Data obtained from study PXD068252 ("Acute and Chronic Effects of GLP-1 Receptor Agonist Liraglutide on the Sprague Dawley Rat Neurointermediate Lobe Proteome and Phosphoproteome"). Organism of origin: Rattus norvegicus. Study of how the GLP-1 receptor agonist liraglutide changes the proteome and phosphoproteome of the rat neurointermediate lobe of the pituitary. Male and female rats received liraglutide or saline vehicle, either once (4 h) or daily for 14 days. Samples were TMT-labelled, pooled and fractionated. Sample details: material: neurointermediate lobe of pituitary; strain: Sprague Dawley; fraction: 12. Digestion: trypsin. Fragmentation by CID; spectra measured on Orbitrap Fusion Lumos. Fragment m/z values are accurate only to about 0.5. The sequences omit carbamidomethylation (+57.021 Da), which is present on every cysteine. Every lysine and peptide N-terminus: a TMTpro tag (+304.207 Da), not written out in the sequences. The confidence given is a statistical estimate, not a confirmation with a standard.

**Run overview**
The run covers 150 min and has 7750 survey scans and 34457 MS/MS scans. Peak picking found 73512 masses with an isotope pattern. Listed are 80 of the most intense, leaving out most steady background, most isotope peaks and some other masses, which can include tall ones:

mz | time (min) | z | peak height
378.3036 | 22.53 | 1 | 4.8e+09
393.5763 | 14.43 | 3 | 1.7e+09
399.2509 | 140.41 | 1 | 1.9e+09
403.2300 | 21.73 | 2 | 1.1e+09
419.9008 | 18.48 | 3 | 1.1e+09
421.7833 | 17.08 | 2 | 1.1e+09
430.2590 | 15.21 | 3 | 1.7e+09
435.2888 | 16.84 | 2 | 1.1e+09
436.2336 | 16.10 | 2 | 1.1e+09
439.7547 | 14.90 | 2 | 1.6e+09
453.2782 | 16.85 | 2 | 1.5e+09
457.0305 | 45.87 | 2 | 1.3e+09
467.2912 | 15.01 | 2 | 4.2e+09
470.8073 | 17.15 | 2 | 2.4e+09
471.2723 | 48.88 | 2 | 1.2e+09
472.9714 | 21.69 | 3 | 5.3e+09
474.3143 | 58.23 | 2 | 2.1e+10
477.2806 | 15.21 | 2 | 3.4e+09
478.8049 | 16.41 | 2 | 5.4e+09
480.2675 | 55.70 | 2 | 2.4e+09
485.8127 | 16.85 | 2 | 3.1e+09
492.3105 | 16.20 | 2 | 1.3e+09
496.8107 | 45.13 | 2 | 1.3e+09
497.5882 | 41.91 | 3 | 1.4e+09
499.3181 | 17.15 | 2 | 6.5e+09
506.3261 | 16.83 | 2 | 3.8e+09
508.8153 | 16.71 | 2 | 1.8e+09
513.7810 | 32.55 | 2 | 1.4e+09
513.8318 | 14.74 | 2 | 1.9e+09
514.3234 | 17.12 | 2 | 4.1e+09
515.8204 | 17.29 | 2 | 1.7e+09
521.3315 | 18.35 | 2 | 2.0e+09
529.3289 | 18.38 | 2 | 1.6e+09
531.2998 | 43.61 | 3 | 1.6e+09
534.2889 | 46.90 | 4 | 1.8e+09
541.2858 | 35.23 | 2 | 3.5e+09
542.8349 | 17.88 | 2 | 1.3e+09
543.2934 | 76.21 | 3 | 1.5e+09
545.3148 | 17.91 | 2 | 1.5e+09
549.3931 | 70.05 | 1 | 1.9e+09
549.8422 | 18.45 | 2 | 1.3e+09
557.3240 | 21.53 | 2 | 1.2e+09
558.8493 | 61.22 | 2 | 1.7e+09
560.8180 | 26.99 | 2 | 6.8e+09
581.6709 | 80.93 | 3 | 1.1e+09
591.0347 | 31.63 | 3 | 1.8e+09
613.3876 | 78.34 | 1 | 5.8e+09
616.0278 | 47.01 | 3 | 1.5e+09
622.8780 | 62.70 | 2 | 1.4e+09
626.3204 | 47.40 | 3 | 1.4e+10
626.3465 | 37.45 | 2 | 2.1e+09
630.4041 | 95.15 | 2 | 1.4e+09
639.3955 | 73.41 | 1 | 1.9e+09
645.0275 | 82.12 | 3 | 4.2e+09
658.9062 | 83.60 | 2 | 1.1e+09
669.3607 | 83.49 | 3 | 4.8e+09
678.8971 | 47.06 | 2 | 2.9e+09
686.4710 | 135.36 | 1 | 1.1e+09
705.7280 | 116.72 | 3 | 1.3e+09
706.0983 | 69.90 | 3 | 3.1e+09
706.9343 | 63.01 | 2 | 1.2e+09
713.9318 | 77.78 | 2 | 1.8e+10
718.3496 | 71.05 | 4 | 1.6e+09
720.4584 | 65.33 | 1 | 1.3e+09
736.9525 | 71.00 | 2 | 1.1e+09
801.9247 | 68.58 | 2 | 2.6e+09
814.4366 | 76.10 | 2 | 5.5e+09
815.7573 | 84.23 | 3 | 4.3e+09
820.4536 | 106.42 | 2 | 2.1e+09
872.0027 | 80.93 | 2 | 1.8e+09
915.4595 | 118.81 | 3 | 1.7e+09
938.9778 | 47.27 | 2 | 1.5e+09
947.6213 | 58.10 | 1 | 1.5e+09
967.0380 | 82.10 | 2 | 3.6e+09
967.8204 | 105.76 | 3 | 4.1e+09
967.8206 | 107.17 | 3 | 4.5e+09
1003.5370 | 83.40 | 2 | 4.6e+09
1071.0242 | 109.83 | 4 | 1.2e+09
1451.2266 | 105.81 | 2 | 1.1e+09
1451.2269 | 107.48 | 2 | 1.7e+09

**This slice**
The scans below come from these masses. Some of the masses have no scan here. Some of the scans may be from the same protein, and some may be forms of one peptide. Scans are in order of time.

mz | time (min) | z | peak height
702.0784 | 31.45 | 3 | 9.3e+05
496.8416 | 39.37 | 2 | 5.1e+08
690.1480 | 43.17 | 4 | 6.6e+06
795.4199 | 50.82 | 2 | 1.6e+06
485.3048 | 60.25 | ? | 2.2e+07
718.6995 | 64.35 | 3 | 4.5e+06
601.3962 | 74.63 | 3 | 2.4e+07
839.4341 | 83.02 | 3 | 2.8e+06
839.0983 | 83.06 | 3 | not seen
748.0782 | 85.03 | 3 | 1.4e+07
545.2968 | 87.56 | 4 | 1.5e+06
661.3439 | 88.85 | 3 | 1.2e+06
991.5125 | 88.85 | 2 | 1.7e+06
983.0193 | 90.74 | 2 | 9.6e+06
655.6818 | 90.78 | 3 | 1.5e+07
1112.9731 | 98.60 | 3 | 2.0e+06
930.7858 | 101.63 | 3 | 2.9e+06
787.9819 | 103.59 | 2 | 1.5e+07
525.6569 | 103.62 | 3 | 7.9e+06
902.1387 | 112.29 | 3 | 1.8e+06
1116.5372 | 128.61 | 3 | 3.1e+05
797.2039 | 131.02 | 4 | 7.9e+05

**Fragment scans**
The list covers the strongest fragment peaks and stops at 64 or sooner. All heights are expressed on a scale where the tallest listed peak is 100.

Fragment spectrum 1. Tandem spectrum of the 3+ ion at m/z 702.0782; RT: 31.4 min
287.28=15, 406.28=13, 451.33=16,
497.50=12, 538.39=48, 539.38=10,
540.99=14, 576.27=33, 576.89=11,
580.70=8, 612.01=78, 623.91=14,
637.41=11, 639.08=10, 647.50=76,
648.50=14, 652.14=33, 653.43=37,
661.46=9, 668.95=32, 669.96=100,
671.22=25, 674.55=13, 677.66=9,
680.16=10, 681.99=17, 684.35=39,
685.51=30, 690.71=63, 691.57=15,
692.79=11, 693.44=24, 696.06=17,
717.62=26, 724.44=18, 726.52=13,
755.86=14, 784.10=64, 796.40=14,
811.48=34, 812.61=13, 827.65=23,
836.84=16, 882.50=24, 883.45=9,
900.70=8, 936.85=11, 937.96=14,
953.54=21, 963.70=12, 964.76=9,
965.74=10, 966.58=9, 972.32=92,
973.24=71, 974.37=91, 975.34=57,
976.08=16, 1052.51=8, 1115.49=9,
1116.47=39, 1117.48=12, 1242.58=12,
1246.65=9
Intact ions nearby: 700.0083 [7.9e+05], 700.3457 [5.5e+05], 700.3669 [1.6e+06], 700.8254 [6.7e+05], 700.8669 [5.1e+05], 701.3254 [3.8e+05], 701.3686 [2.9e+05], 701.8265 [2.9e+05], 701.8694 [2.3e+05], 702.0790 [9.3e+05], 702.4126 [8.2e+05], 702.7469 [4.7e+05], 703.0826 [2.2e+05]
Peak assignments:
mz,ion
451.33,y1+ +K
538.39,y2+ +S
653.43,y3+ +D
724.44,y4+ +A
811.48,y5+ +S
406.28,y5++
882.50,y6+ +A
953.54,y7+ +A
684.35,y11++
497.50,b3++ +KQQ
540.99,b4++ +S
576.27,b5++ +A
612.01,b6++ +A
647.50,b7++ +A
690.71,b8++ +S
726.52,b9++ +A
784.10,b10++ +D
827.65,b11++ +S
681.99,b8-H2O++
717.62,b9-H2O++
965.74,a3+
696.06,precursor-H2O+++
539.38,y2+ M+1
812.61,y5+ M+1
883.45,y6+ M+1
Suggested sequence: KQQSAAASADSK
Conf.: firm
Also possible: n/a

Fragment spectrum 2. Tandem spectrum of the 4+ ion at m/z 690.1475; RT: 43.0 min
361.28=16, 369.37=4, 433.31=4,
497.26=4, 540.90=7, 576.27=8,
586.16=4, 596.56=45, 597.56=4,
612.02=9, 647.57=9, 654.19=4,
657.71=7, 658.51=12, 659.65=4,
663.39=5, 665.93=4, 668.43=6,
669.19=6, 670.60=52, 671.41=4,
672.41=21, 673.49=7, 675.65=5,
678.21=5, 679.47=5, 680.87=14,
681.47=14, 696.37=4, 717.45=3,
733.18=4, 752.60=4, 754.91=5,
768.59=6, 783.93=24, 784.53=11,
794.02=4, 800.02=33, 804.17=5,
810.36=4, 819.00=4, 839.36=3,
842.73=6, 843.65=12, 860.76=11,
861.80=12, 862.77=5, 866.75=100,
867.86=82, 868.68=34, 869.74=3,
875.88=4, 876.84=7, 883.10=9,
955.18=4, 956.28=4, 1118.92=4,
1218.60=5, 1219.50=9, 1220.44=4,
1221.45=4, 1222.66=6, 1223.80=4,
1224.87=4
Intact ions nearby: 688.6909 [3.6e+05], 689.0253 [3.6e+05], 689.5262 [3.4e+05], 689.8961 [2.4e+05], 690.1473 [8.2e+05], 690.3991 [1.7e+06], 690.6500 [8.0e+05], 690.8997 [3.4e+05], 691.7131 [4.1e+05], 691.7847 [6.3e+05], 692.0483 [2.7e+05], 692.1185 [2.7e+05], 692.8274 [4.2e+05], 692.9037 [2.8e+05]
Compared with scan 1, the neutral mass is about 653.35 Da heavier. The peaks in common include scan 1's b6++, b7++ and b10++.
Peak assignments:
mz,ion
361.28,y3+ +VSR
672.41,y6+ +PVD
596.56,y8++ +SK
768.59,y12++
804.17,y13++ +A
883.10,y15++ +SA
1222.66,b6+
612.02,b6++
647.57,b7++ +A
783.93,b10++ +SAD
800.02,b15+++
861.80,b17+++ +VS
680.87,y10-NH3++ or y10-H2O++
673.49,y6+ M+1
1223.80,b6+ M+1
Suggested sequence: KQQSAAASADSKPVDVSR
Conf.: firm
Also possible: n/a

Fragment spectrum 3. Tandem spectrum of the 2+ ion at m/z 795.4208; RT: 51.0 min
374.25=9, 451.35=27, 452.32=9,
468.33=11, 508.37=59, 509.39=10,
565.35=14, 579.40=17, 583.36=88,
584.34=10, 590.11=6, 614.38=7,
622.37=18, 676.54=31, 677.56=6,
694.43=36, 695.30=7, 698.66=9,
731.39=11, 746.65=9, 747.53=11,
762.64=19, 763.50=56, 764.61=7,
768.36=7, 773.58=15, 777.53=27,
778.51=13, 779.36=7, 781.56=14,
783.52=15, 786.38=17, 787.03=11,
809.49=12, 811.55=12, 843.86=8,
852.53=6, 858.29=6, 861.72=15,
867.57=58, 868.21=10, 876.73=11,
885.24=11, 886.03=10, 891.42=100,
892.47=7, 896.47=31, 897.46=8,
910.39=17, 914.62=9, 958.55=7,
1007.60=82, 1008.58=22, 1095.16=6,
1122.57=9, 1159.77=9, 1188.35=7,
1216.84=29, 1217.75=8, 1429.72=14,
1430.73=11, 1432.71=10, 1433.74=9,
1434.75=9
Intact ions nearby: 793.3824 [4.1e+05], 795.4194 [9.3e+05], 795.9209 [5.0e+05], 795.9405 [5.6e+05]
Peak assignments:
mz,ion
451.35,y1+ +K
694.43,y3+ +EN
809.49,y4+ +N(deam)
910.39,y5+ +T
1007.60,y6+ +P
1122.57,y7+ +D
468.33,b1+ +Y
583.36,b2+ +D
781.56,b4+ +PT
896.47,b5+ +N(deam)
763.50,b4-H2O+
565.35,y2+ or b2-H2O+
786.38,precursor-H2O++
452.32,y1+ M+1
584.34,b2+ M+1
695.30,y3+ M+1
764.61,b4-H2O+ M+1
897.46,b5+ M+1
1008.58,y6+ M+1
Suggested sequence: YDPTN(deam)ENK
Conf.: firm
Also possible: n/a

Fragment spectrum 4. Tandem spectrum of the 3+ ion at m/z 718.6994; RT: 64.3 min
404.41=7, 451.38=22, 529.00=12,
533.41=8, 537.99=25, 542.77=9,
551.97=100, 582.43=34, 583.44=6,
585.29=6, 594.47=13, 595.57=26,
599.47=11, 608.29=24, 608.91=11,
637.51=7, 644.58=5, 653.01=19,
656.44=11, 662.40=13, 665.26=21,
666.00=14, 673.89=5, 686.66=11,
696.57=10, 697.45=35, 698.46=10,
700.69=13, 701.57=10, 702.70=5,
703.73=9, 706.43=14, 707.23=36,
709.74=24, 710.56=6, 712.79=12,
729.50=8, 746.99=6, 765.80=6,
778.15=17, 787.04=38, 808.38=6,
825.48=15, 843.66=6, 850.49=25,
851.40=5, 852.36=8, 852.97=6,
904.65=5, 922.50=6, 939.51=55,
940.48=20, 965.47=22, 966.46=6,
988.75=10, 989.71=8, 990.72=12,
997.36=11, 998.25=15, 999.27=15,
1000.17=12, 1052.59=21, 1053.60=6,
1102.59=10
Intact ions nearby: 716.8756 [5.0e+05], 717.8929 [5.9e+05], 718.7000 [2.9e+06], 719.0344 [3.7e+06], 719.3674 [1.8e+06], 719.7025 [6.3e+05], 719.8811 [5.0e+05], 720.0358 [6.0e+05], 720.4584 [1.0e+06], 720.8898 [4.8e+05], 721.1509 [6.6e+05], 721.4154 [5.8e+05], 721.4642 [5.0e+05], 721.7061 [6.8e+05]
Peak assignments:
mz,ion
451.38,y1+ +K
582.43,y2+ +M
697.45,y3+ +D
825.48,y4+ +Q
939.51,y5+ +N
1052.59,y6+ +I
595.57,y7++ +H
653.01,y8++ +N(deam)
746.99,y10++ +GM
404.41,b1+ +V
533.41,b2+ +E
662.40,b3+ +E
850.49,b5+ +GM
965.47,b6+ +N(deam)
1102.59,b7+ +H
551.97,b7++
608.29,b8++ +I
665.26,b9++ +N
729.50,b10++ +Q
787.04,b11++ +D
852.36,b12++ +M
808.38,y4-NH3+
922.50,y5-NH3+
542.77,b7-H2O++
599.47,b8-H2O++
656.44,b9-H2O++
712.79,precursor-H2O+++
583.44,y2+ M+1
698.46,y3+ M+1
851.40,b5+ M+1
940.48,y5+ M+1
966.46,b6+ M+1
1053.60,y6+ M+1
Suggested sequence: VEEGMN(deam)HINQDMK
Conf.: firm
Also possible: n/a

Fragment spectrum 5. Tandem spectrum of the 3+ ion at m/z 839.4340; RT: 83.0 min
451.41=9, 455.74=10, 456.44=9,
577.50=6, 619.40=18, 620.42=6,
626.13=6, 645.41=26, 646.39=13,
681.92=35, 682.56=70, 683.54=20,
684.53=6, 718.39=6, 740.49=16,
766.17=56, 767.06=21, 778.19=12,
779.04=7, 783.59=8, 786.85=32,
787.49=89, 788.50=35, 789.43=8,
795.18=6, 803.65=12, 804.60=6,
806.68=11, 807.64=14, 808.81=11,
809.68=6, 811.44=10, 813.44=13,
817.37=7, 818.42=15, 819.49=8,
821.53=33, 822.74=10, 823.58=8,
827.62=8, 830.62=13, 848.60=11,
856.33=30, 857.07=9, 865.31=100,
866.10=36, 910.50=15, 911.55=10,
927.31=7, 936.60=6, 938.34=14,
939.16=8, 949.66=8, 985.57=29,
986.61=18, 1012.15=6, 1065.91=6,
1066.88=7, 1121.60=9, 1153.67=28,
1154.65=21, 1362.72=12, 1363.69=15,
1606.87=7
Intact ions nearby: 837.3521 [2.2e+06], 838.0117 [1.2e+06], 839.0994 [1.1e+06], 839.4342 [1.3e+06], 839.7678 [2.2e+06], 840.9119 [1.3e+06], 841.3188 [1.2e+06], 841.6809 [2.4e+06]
Peak assignments:
mz,ion
451.41,y3+ +EFR
645.41,y5+ +PP
813.44,y7+ +PA
910.50,y8+ +P
455.74,y8++
1362.72,y12+
681.92,y12++
766.17,y14++ +PA
865.31,y16++ +PT
619.40,b3+ +EAN
787.49,b5+ +PA
985.57,b7+ +PT
1153.67,b9+ +PA
577.50,b9++
626.13,b10++ +P
803.65,b13++ +PEE
807.64,y15-H2O++
620.42,b3+ M+1
646.39,y5+ M+1
788.50,b5+ M+1
911.55,y8+ M+1
986.61,b7+ M+1
1154.65,b9+ M+1
Suggested sequence: EANPAPTPAPPEEPPAPPEFR isolated at M+1
Conf.: good
Also possible: n/a

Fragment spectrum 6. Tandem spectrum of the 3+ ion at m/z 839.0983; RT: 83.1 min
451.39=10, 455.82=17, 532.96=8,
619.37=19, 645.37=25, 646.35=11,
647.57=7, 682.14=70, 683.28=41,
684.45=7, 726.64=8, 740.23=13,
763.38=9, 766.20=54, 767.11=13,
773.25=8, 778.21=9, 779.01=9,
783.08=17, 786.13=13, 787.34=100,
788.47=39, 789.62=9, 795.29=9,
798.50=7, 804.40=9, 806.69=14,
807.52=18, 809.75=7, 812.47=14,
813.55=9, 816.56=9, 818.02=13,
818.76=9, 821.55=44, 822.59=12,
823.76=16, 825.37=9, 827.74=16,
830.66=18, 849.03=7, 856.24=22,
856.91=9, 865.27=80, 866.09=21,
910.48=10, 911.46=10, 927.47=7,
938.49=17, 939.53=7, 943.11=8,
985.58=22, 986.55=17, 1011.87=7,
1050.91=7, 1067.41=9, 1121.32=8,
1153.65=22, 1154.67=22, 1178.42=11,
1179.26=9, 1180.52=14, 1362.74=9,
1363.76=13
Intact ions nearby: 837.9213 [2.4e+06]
Peak assignments:
mz,ion
451.39,y3+ +EFR
645.37,y5+ +PP
910.48,y8+ +PPA
455.82,y8++
1362.74,y12+
682.14,y12++
766.20,y14++ +PA
816.56,y15++ +T
865.27,y16++ +P
619.37,b3+ +EAN
787.34,b5+ +PA
985.58,b7+ +PT
1153.65,b9+ +PA
646.35,y5+ M+1
788.47,b5+ M+1
986.55,b7+ M+1
Suggested sequence: EANPAPTPAPPEEPPAPPEFR
Conf.: good
Also possible: n/a

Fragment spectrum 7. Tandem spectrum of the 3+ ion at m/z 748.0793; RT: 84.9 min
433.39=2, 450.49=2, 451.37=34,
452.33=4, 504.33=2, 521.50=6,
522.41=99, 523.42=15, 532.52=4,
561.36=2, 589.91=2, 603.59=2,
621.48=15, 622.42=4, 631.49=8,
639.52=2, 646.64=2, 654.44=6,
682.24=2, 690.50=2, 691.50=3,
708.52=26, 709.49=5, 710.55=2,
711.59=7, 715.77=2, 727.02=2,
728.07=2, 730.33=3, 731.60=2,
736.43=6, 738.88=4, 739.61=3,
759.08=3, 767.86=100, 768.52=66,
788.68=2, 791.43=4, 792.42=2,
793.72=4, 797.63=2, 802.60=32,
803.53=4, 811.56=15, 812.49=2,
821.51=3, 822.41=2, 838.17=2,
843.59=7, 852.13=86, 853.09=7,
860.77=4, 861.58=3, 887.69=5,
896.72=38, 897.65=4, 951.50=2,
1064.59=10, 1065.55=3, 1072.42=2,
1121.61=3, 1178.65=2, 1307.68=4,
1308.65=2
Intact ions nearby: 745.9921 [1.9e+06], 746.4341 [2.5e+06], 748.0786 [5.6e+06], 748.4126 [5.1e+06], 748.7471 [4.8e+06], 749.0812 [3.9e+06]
Peak assignments:
mz,ion
451.37,y1+ +K
522.41,y2+ +A
621.48,y3+ +V
708.52,y4+ +S
821.51,y5+ +L
532.52,b2+ +QV
631.49,b3+ +V
791.43,b4+ +C
951.50,b5+ +C
1307.68,b9+
654.44,b9++
767.86,b11++ +NL
811.56,b12++ +S
896.72,b14++ +VA
690.50,y4-H2O+
691.50,y4-NH3+
802.60,b12-H2O++
852.13,b13-H2O++
1064.59,b6+ or y7+
452.33,y1+ M+1
523.42,y2+ M+1
622.42,y3+ M+1
709.49,y4+ M+1
792.42,b4+ M+1
822.41,y5+ M+1
1308.65,b9+ M+1
Suggested sequence: QVVCCIGGENLSVAK
Conf.: firm
Also possible: n/a

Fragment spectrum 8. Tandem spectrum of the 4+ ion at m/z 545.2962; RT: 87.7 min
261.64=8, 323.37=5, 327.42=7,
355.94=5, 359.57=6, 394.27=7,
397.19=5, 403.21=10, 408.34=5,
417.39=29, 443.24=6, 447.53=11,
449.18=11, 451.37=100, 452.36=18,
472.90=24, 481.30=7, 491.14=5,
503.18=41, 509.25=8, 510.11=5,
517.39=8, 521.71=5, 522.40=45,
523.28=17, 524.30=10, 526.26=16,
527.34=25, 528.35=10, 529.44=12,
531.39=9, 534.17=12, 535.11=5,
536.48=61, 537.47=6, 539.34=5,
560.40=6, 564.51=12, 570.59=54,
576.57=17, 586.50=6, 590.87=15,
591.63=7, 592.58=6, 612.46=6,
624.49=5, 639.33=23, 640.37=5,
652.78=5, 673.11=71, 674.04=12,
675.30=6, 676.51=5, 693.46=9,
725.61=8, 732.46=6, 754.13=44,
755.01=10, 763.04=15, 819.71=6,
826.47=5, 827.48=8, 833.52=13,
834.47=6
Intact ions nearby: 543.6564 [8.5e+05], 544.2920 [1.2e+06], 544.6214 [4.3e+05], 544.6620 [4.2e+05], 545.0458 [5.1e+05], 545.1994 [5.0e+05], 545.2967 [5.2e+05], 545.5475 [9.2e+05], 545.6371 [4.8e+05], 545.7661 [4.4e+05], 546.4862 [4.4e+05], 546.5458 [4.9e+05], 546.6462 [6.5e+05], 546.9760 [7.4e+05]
Peak assignments:
mz,ion
451.37,y1+ +K
522.40,y2+ +A
673.11,y10++
447.53,b2+ +AA
560.40,b3+ +L
675.30,b4+ +D
732.46,b5+ +G
833.52,b6+ +T
624.49,b10++
763.04,b13++ +GYG
693.46,y4-NH3+
754.13,b13-H2O++
452.36,y1+ M+1
523.28,y2+ M+1
834.47,b6+ M+1
Suggested sequence: AALDGTP(ox)GMIGYGMAK isolated at M+1
Conf.: fair
Also possible: AALDGTPGM(ox)IGYGMAK isolated at M+1 (speculative)
The peaks do not settle the modification site.

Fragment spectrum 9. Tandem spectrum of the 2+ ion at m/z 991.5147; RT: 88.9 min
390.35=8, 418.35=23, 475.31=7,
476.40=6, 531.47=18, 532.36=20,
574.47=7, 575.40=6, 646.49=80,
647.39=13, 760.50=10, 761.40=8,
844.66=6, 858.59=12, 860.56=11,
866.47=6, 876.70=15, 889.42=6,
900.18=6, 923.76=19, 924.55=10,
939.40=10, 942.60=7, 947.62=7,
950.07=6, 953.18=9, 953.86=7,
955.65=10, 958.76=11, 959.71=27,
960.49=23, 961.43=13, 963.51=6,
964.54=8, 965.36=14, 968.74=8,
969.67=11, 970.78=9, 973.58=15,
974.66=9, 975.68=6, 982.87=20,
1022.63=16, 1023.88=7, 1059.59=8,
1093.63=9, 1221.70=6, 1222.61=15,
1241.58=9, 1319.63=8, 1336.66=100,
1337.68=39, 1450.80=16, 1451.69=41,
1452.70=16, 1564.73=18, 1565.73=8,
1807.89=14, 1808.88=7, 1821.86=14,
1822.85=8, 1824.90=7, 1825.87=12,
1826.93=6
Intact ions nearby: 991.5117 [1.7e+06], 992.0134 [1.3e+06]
Peak assignments:
mz,ion
532.36,y4+
647.39,y5+ +D
761.40,y6+ +N
889.42,y7+ +Q
960.49,y8+ +A
1059.59,y9+ +V
1222.61,y10+ +Y
1336.66,y11+ +N
1451.69,y12+ +N(deam)
1564.73,y13+ +L
418.35,b1+ +L
531.47,b2+ +L
646.49,b3+ +N(deam)
760.50,b4+ +N
923.76,b5+ +Y
1022.63,b6+ +V
1093.63,b7+ +A
1221.70,b8+ +Q
1450.80,b10+ +ND
1807.89,b13+ +IED
942.60,y8-H2O+
1319.63,y11-NH3+
390.35,a1+
982.87,precursor-H2O++
961.43,y8+ M+1
1337.68,y11+ M+1
1452.70,y12+ M+1
1565.73,y13+ M+1
1808.88,b13+ M+1
Suggested sequence: LLN(deam)NYVAQNDIEDR
Conf.: firm
Also possible: n/a

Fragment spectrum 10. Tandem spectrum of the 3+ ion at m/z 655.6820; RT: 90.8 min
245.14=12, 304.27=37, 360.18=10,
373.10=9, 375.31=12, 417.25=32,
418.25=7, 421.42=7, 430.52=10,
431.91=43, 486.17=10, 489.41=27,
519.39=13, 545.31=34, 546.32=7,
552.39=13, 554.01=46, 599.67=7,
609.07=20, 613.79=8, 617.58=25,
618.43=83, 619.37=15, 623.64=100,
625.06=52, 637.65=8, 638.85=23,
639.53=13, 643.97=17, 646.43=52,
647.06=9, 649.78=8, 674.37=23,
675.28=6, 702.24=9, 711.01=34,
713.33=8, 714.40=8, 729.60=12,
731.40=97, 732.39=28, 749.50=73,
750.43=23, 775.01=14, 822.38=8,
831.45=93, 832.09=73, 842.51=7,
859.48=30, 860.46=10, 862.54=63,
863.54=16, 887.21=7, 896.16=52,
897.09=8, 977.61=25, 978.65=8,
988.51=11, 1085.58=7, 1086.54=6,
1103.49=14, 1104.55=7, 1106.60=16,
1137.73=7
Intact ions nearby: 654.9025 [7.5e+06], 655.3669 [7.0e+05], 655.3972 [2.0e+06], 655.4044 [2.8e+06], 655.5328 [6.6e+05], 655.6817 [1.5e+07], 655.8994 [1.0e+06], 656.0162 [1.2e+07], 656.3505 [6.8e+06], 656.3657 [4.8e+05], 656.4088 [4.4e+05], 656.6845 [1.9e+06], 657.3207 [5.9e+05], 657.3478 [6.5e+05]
Peak assignments:
mz,ion
304.27,y2+ +ER
417.25,y3+ +L
545.31,y4+ +Q
674.37,y5+ +E
731.40,y6+ +G
859.48,y7+ +Q
430.52,y7++
988.51,y8+ +E
1103.49,y9+ +D
552.39,y9++
519.39,b2+ +TL
618.43,b3+ +V
749.50,b4+ +M
375.31,b4++
862.54,b5+ +L
977.61,b6+ +D
489.41,b6++
1106.60,b7+ +E
554.01,b7++
646.43,b9++ +QG
711.01,b10++ +E
775.01,b11++ +Q
831.45,b12++ +L
896.16,b13++ +E
713.33,y6-H2O+
842.51,y7-NH3+
421.42,y7-H2O++
1085.58,y9-H2O+
822.38,b12-H2O++
887.21,b13-H2O++
609.07,y10++ or b8-H2O++
649.78,precursor-H2O+++
418.25,y3+ M+1
546.32,y4+ M+1
619.37,b3+ M+1
675.28,y5+ M+1
732.39,y6+ M+1
750.43,b4+ M+1
860.46,y7+ M+1
863.54,b5+ M+1
978.65,b6+ M+1
1104.55,y9+ M+1
Suggested sequence: TLVMLDEQGEQLER
Conf.: firm
Also possible: n/a

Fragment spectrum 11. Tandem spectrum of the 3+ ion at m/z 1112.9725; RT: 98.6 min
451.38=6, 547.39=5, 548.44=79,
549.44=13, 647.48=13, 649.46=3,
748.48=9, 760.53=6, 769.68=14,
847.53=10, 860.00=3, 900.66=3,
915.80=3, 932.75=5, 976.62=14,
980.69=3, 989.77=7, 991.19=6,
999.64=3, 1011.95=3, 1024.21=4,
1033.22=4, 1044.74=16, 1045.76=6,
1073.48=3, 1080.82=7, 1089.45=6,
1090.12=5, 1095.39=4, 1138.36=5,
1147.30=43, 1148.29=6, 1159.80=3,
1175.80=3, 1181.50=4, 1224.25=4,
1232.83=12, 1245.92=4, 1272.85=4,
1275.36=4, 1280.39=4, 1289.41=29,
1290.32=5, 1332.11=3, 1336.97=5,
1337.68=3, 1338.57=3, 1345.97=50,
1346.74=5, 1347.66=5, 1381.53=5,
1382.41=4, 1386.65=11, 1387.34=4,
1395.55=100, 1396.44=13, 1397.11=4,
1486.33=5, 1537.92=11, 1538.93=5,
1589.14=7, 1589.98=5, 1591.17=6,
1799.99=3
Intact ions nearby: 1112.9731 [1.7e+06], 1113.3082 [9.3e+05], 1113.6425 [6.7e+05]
Peak assignments:
mz,ion
451.38,y1+ +K
548.44,y2+ +P
647.48,y3+ +V
760.53,y4+ +L
1044.74,y7+ +GNL
1159.80,y8+ +N(deam)
1272.85,y9+ +L
1799.99,y14+
900.66,y14++
1245.92,y17++ +EEK
649.46,b3+ +MVN
748.48,b4+ +V
847.53,b5+ +V
976.62,b6+ +E
1537.92,b8+ +EK
769.68,b8++
932.75,b11++ +PTQ
989.77,b12++ +N
1033.22,b13++ +S
1147.30,b15++ +LN(deam)
1175.80,b16++ +G
1232.83,b17++ +N
1289.41,b18++ +L
1345.97,b19++ +L
1395.55,b20++ +V
980.69,b12-H2O++
1024.21,b13-H2O++
1386.65,b20-H2O++ or b20-NH3++
549.44,y2+ M+1
1045.76,y7+ M+1
1538.93,b8+ M+1
Suggested sequence: MVNVVEEKPTQNSLN(deam)GNLLVPK
Conf.: firm
Also possible: n/a

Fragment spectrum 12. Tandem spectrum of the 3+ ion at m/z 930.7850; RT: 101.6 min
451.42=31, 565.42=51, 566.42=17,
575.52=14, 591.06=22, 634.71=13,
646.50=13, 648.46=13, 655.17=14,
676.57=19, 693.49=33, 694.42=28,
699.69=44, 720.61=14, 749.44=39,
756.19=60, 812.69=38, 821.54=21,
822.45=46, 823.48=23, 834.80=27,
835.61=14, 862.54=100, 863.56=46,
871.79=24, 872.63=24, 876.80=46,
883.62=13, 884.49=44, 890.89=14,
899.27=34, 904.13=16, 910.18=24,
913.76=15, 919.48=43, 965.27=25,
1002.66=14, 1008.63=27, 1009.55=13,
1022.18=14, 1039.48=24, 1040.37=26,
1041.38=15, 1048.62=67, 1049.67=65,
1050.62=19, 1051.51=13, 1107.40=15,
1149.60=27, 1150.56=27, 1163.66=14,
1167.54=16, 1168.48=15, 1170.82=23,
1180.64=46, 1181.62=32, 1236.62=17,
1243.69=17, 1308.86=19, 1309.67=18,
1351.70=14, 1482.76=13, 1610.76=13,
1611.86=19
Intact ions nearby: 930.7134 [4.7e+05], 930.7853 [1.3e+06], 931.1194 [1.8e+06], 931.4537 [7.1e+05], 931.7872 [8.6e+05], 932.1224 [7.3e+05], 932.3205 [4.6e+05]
Peak assignments:
mz,ion
451.42,y1+ +K
565.42,y2+ +N
693.49,y3+ +Q
822.45,y4+ +E
1008.63,y6+ +GE
1180.64,y8+ +GD
591.06,y8++
655.17,y9++ +Q
720.61,y10++ +M
821.54,y12++ +SD
965.27,y14++ +WT
648.46,b3+ +DN(deam)L
749.44,b4+ +T
862.54,b5+ +L
1048.62,b6+ +W
1149.60,b7+ +T
575.52,b7++
1236.62,b8+ +S
1351.70,b9+ +D
676.57,b9++
1482.76,b10+ +M
1610.76,b11+ +Q
834.80,b12++ +G
1170.82,b18++
566.42,y2+ M+1
823.48,y4+ M+1
863.56,b5+ M+1
1009.55,y6+ M+1
1181.62,y8+ M+1
Suggested sequence: DN(deam)LTLWTSDMQGDGEEQNK
Conf.: good
Also possible: n/a

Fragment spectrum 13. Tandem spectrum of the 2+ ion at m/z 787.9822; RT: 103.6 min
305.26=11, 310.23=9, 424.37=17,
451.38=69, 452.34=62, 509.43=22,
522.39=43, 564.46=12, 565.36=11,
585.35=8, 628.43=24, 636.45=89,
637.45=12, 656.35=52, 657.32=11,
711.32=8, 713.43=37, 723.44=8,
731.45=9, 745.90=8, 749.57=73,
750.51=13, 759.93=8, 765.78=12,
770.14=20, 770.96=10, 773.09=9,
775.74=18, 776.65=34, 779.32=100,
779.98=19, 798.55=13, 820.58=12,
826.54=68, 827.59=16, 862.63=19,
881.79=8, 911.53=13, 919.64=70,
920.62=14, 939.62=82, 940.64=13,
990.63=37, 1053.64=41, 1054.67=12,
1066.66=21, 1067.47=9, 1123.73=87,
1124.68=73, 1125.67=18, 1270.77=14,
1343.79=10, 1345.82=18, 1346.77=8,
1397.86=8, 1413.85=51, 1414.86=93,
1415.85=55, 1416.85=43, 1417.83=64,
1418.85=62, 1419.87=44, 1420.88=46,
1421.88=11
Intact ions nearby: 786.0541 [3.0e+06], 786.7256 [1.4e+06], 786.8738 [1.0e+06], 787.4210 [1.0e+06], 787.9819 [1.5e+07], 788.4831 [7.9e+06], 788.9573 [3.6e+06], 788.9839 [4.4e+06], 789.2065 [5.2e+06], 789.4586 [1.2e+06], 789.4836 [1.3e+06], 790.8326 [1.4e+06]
Peak assignments:
mz,ion
451.38,y1+ +K
522.39,y2+ +A
636.45,y3+ +N
749.57,y4+ +L
862.63,y5+ +L
919.64,y6+ +G
1066.66,y7+ +F
1123.73,y8+ +G
509.43,b2+ +FG
656.35,b3+ +F
713.43,b4+ +G
826.54,b5+ +L
939.62,b6+ +L
1053.64,b7+ +N
424.37,a1+
628.43,a3+
798.55,a5+
779.32,precursor-H2O++
637.45,y3+ M+1
657.32,b3+ M+1
750.51,y4+ M+1
827.59,b5+ M+1
920.62,y6+ M+1
940.64,b6+ M+1
1054.67,b7+ M+1
1067.47,y7+ M+1
Suggested sequence: FGFGLLNAK
Conf.: firm
Also possible: n/a

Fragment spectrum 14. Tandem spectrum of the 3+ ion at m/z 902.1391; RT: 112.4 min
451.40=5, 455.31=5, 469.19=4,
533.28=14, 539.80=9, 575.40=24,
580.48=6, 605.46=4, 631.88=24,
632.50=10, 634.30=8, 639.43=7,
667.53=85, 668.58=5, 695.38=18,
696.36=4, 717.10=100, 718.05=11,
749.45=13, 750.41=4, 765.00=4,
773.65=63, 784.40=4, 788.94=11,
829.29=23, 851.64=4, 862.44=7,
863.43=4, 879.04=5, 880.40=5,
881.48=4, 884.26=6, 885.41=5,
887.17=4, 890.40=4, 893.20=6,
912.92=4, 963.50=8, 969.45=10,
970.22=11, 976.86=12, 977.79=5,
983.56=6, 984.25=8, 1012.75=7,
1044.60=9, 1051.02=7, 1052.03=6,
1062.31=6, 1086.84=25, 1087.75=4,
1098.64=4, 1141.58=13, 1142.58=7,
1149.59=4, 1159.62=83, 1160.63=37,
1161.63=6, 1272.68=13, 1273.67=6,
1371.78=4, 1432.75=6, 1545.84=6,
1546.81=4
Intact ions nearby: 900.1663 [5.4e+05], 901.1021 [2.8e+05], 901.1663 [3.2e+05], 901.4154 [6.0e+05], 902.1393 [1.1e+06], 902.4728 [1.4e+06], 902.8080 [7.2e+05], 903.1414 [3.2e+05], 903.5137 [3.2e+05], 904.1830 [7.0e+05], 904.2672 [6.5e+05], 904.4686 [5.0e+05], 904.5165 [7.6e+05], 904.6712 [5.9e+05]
Peak assignments:
mz,ion
533.28,y4+
634.30,y5+ +T
749.45,y6+ +D
963.50,y8+ +TL
1159.62,y10+ +PV
580.48,y10++
1272.68,y11+ +L
1371.78,y12+ +V
695.38,b4+
539.80,b9++
1149.59,b10+ +A
575.40,b10++
631.88,b11++ +I
667.53,b12++ +A
1432.75,b13+ +V
717.10,b13++
1545.84,b14+ +L
773.65,b14++
1086.84,b20++
1044.60,y9-H2O+
1141.58,y10-H2O+
696.36,b4+ M+1
750.41,y6+ M+1
1160.63,y10+ M+1
1273.67,y11+ M+1
1546.81,b14+ M+1
Suggested sequence: N(deam)SGMPSGAAAIAVLPVTLDTPM(ox)NR
Conf.: fair
Also possible: N(deam)SGMPSGAAAIAVLPVTLDTP(ox)MNR (speculative)
The peaks do not settle the modification site.

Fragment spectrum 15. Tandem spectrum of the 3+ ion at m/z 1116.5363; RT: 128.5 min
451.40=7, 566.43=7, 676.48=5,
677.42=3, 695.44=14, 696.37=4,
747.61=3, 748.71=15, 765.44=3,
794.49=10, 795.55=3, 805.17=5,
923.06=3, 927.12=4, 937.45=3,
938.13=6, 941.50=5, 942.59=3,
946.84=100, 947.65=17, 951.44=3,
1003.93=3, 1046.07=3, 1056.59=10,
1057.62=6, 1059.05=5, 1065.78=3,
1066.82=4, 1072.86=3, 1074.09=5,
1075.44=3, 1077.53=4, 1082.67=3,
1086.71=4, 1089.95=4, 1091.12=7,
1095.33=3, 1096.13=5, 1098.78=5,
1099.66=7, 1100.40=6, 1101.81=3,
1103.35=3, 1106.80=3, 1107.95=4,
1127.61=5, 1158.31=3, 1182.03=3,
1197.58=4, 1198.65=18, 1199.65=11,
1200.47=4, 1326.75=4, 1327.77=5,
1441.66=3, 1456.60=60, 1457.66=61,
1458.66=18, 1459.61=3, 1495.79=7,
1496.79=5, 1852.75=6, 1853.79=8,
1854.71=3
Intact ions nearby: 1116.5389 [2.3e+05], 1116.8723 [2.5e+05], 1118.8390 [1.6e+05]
Peak assignments: no ion series assigned
Suggested sequence: no confident match

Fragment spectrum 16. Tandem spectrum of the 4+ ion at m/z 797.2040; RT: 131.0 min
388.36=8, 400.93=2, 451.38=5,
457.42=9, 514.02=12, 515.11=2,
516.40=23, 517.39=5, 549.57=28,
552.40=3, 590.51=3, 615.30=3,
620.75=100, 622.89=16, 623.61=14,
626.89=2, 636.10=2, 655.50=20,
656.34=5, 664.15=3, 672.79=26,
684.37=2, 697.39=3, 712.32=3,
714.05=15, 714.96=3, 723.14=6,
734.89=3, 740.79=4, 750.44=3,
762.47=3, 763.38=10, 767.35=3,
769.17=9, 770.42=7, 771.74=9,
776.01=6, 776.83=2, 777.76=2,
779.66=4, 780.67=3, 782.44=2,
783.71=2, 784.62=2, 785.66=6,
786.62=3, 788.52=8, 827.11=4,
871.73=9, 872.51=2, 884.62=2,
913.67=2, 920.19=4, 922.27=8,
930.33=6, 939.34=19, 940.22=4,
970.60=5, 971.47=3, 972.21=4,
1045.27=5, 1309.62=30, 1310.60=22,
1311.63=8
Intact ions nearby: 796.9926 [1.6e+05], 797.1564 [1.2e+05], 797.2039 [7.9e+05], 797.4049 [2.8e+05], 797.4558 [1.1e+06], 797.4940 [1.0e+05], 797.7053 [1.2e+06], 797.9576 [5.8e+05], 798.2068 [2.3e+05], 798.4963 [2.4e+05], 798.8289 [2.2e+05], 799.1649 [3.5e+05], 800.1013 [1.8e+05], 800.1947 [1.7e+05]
Peak assignments:
mz,ion
1309.62,y12+
655.50,y12++
871.73,y13++ +K
590.51,b3+ +TLA
913.67,b6+ +PLL
457.42,b6++
514.02,b7++ +L
622.89,b9++ +AF
939.34,b12++ +VTK
782.44,b5-H2O+
549.57,y10++ or b8++
1310.60,y12+ M+1
Suggested sequence: TLAPLLLAFVTKPN(deam)GALESCSFAR
Conf.: tentative
Also possible: n/a

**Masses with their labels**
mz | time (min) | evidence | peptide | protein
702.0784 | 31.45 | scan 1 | KQQSAAASADSK | Aimp1
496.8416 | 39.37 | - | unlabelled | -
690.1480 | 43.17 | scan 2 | KQQSAAASADSKPVDVSR | Aimp1
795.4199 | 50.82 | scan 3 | YDPTN(deam)ENK | Pcsk1
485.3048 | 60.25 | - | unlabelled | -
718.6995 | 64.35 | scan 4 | VEEGMN(deam)HINQDMK | a variant or close relative of Snap25
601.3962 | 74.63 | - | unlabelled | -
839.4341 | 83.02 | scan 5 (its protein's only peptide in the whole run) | EANPAPTPAPPEEPPAPPEFR isolated at M+1 | Zfp219 (rests on one peptide)
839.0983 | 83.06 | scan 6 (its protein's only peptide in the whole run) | EANPAPTPAPPEEPPAPPEFR | Zfp219 (rests on one peptide)
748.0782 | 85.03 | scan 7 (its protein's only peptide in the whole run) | QVVCCIGGENLSVAK | Psmd5 (rests on one peptide)
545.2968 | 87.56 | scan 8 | AALDGTP(ox)GMIGYGMAK isolated at M+1 (site uncertain) | Qdpr
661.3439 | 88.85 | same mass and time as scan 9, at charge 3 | LLN(deam)NYVAQNDIEDR | Itih5
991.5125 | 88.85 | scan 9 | LLN(deam)NYVAQNDIEDR | Itih5
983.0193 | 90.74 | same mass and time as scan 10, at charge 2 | TLVMLDEQGEQLER | Snap25
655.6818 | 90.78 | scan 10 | TLVMLDEQGEQLER | Snap25
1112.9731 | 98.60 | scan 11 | MVNVVEEKPTQNSLN(deam)GNLLVPK | Pcsk1
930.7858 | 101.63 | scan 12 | DN(deam)LTLWTSDMQGDGEEQNK | Ywhae
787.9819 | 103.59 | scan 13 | FGFGLLNAK | Pcsk1
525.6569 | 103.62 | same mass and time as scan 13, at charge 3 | FGFGLLNAK | Pcsk1
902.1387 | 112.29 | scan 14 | N(deam)SGMPSGAAAIAVLPVTLDTPM(ox)NR (site uncertain) | Qdpr
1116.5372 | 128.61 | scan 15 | unlabelled | -
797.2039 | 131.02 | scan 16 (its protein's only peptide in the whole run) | TLAPLLLAFVTKPN(deam)GALESCSFAR (uncertain) | Rangap1, if the peptide is right (rests on one peptide)

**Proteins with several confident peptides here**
- Scans 1 and 2: 2 peptides of Aminoacyl tRNA synthetase complex-interacting multifunctional protein 1 (Aimp1, Q4G079). These scans cover residues 146-163 of its 321 residues.
- Scans 3, 11 and 13: 3 peptides of Neuroendocrine convertase 1 (Pcsk1, P28840). These scans cover residues 200-207, 439-447 and 623-644 of its 752 residues.
- Scans 4 and 10: 2 peptides of Synaptosomal-associated protein 25 (Snap25, P60881) or of its close relatives.
- Scans 8 and 14: 2 peptides of Dihydropteridine reductase (Qdpr, P11348). These scans cover residues 136-151 and 165-188 of its 241 residues.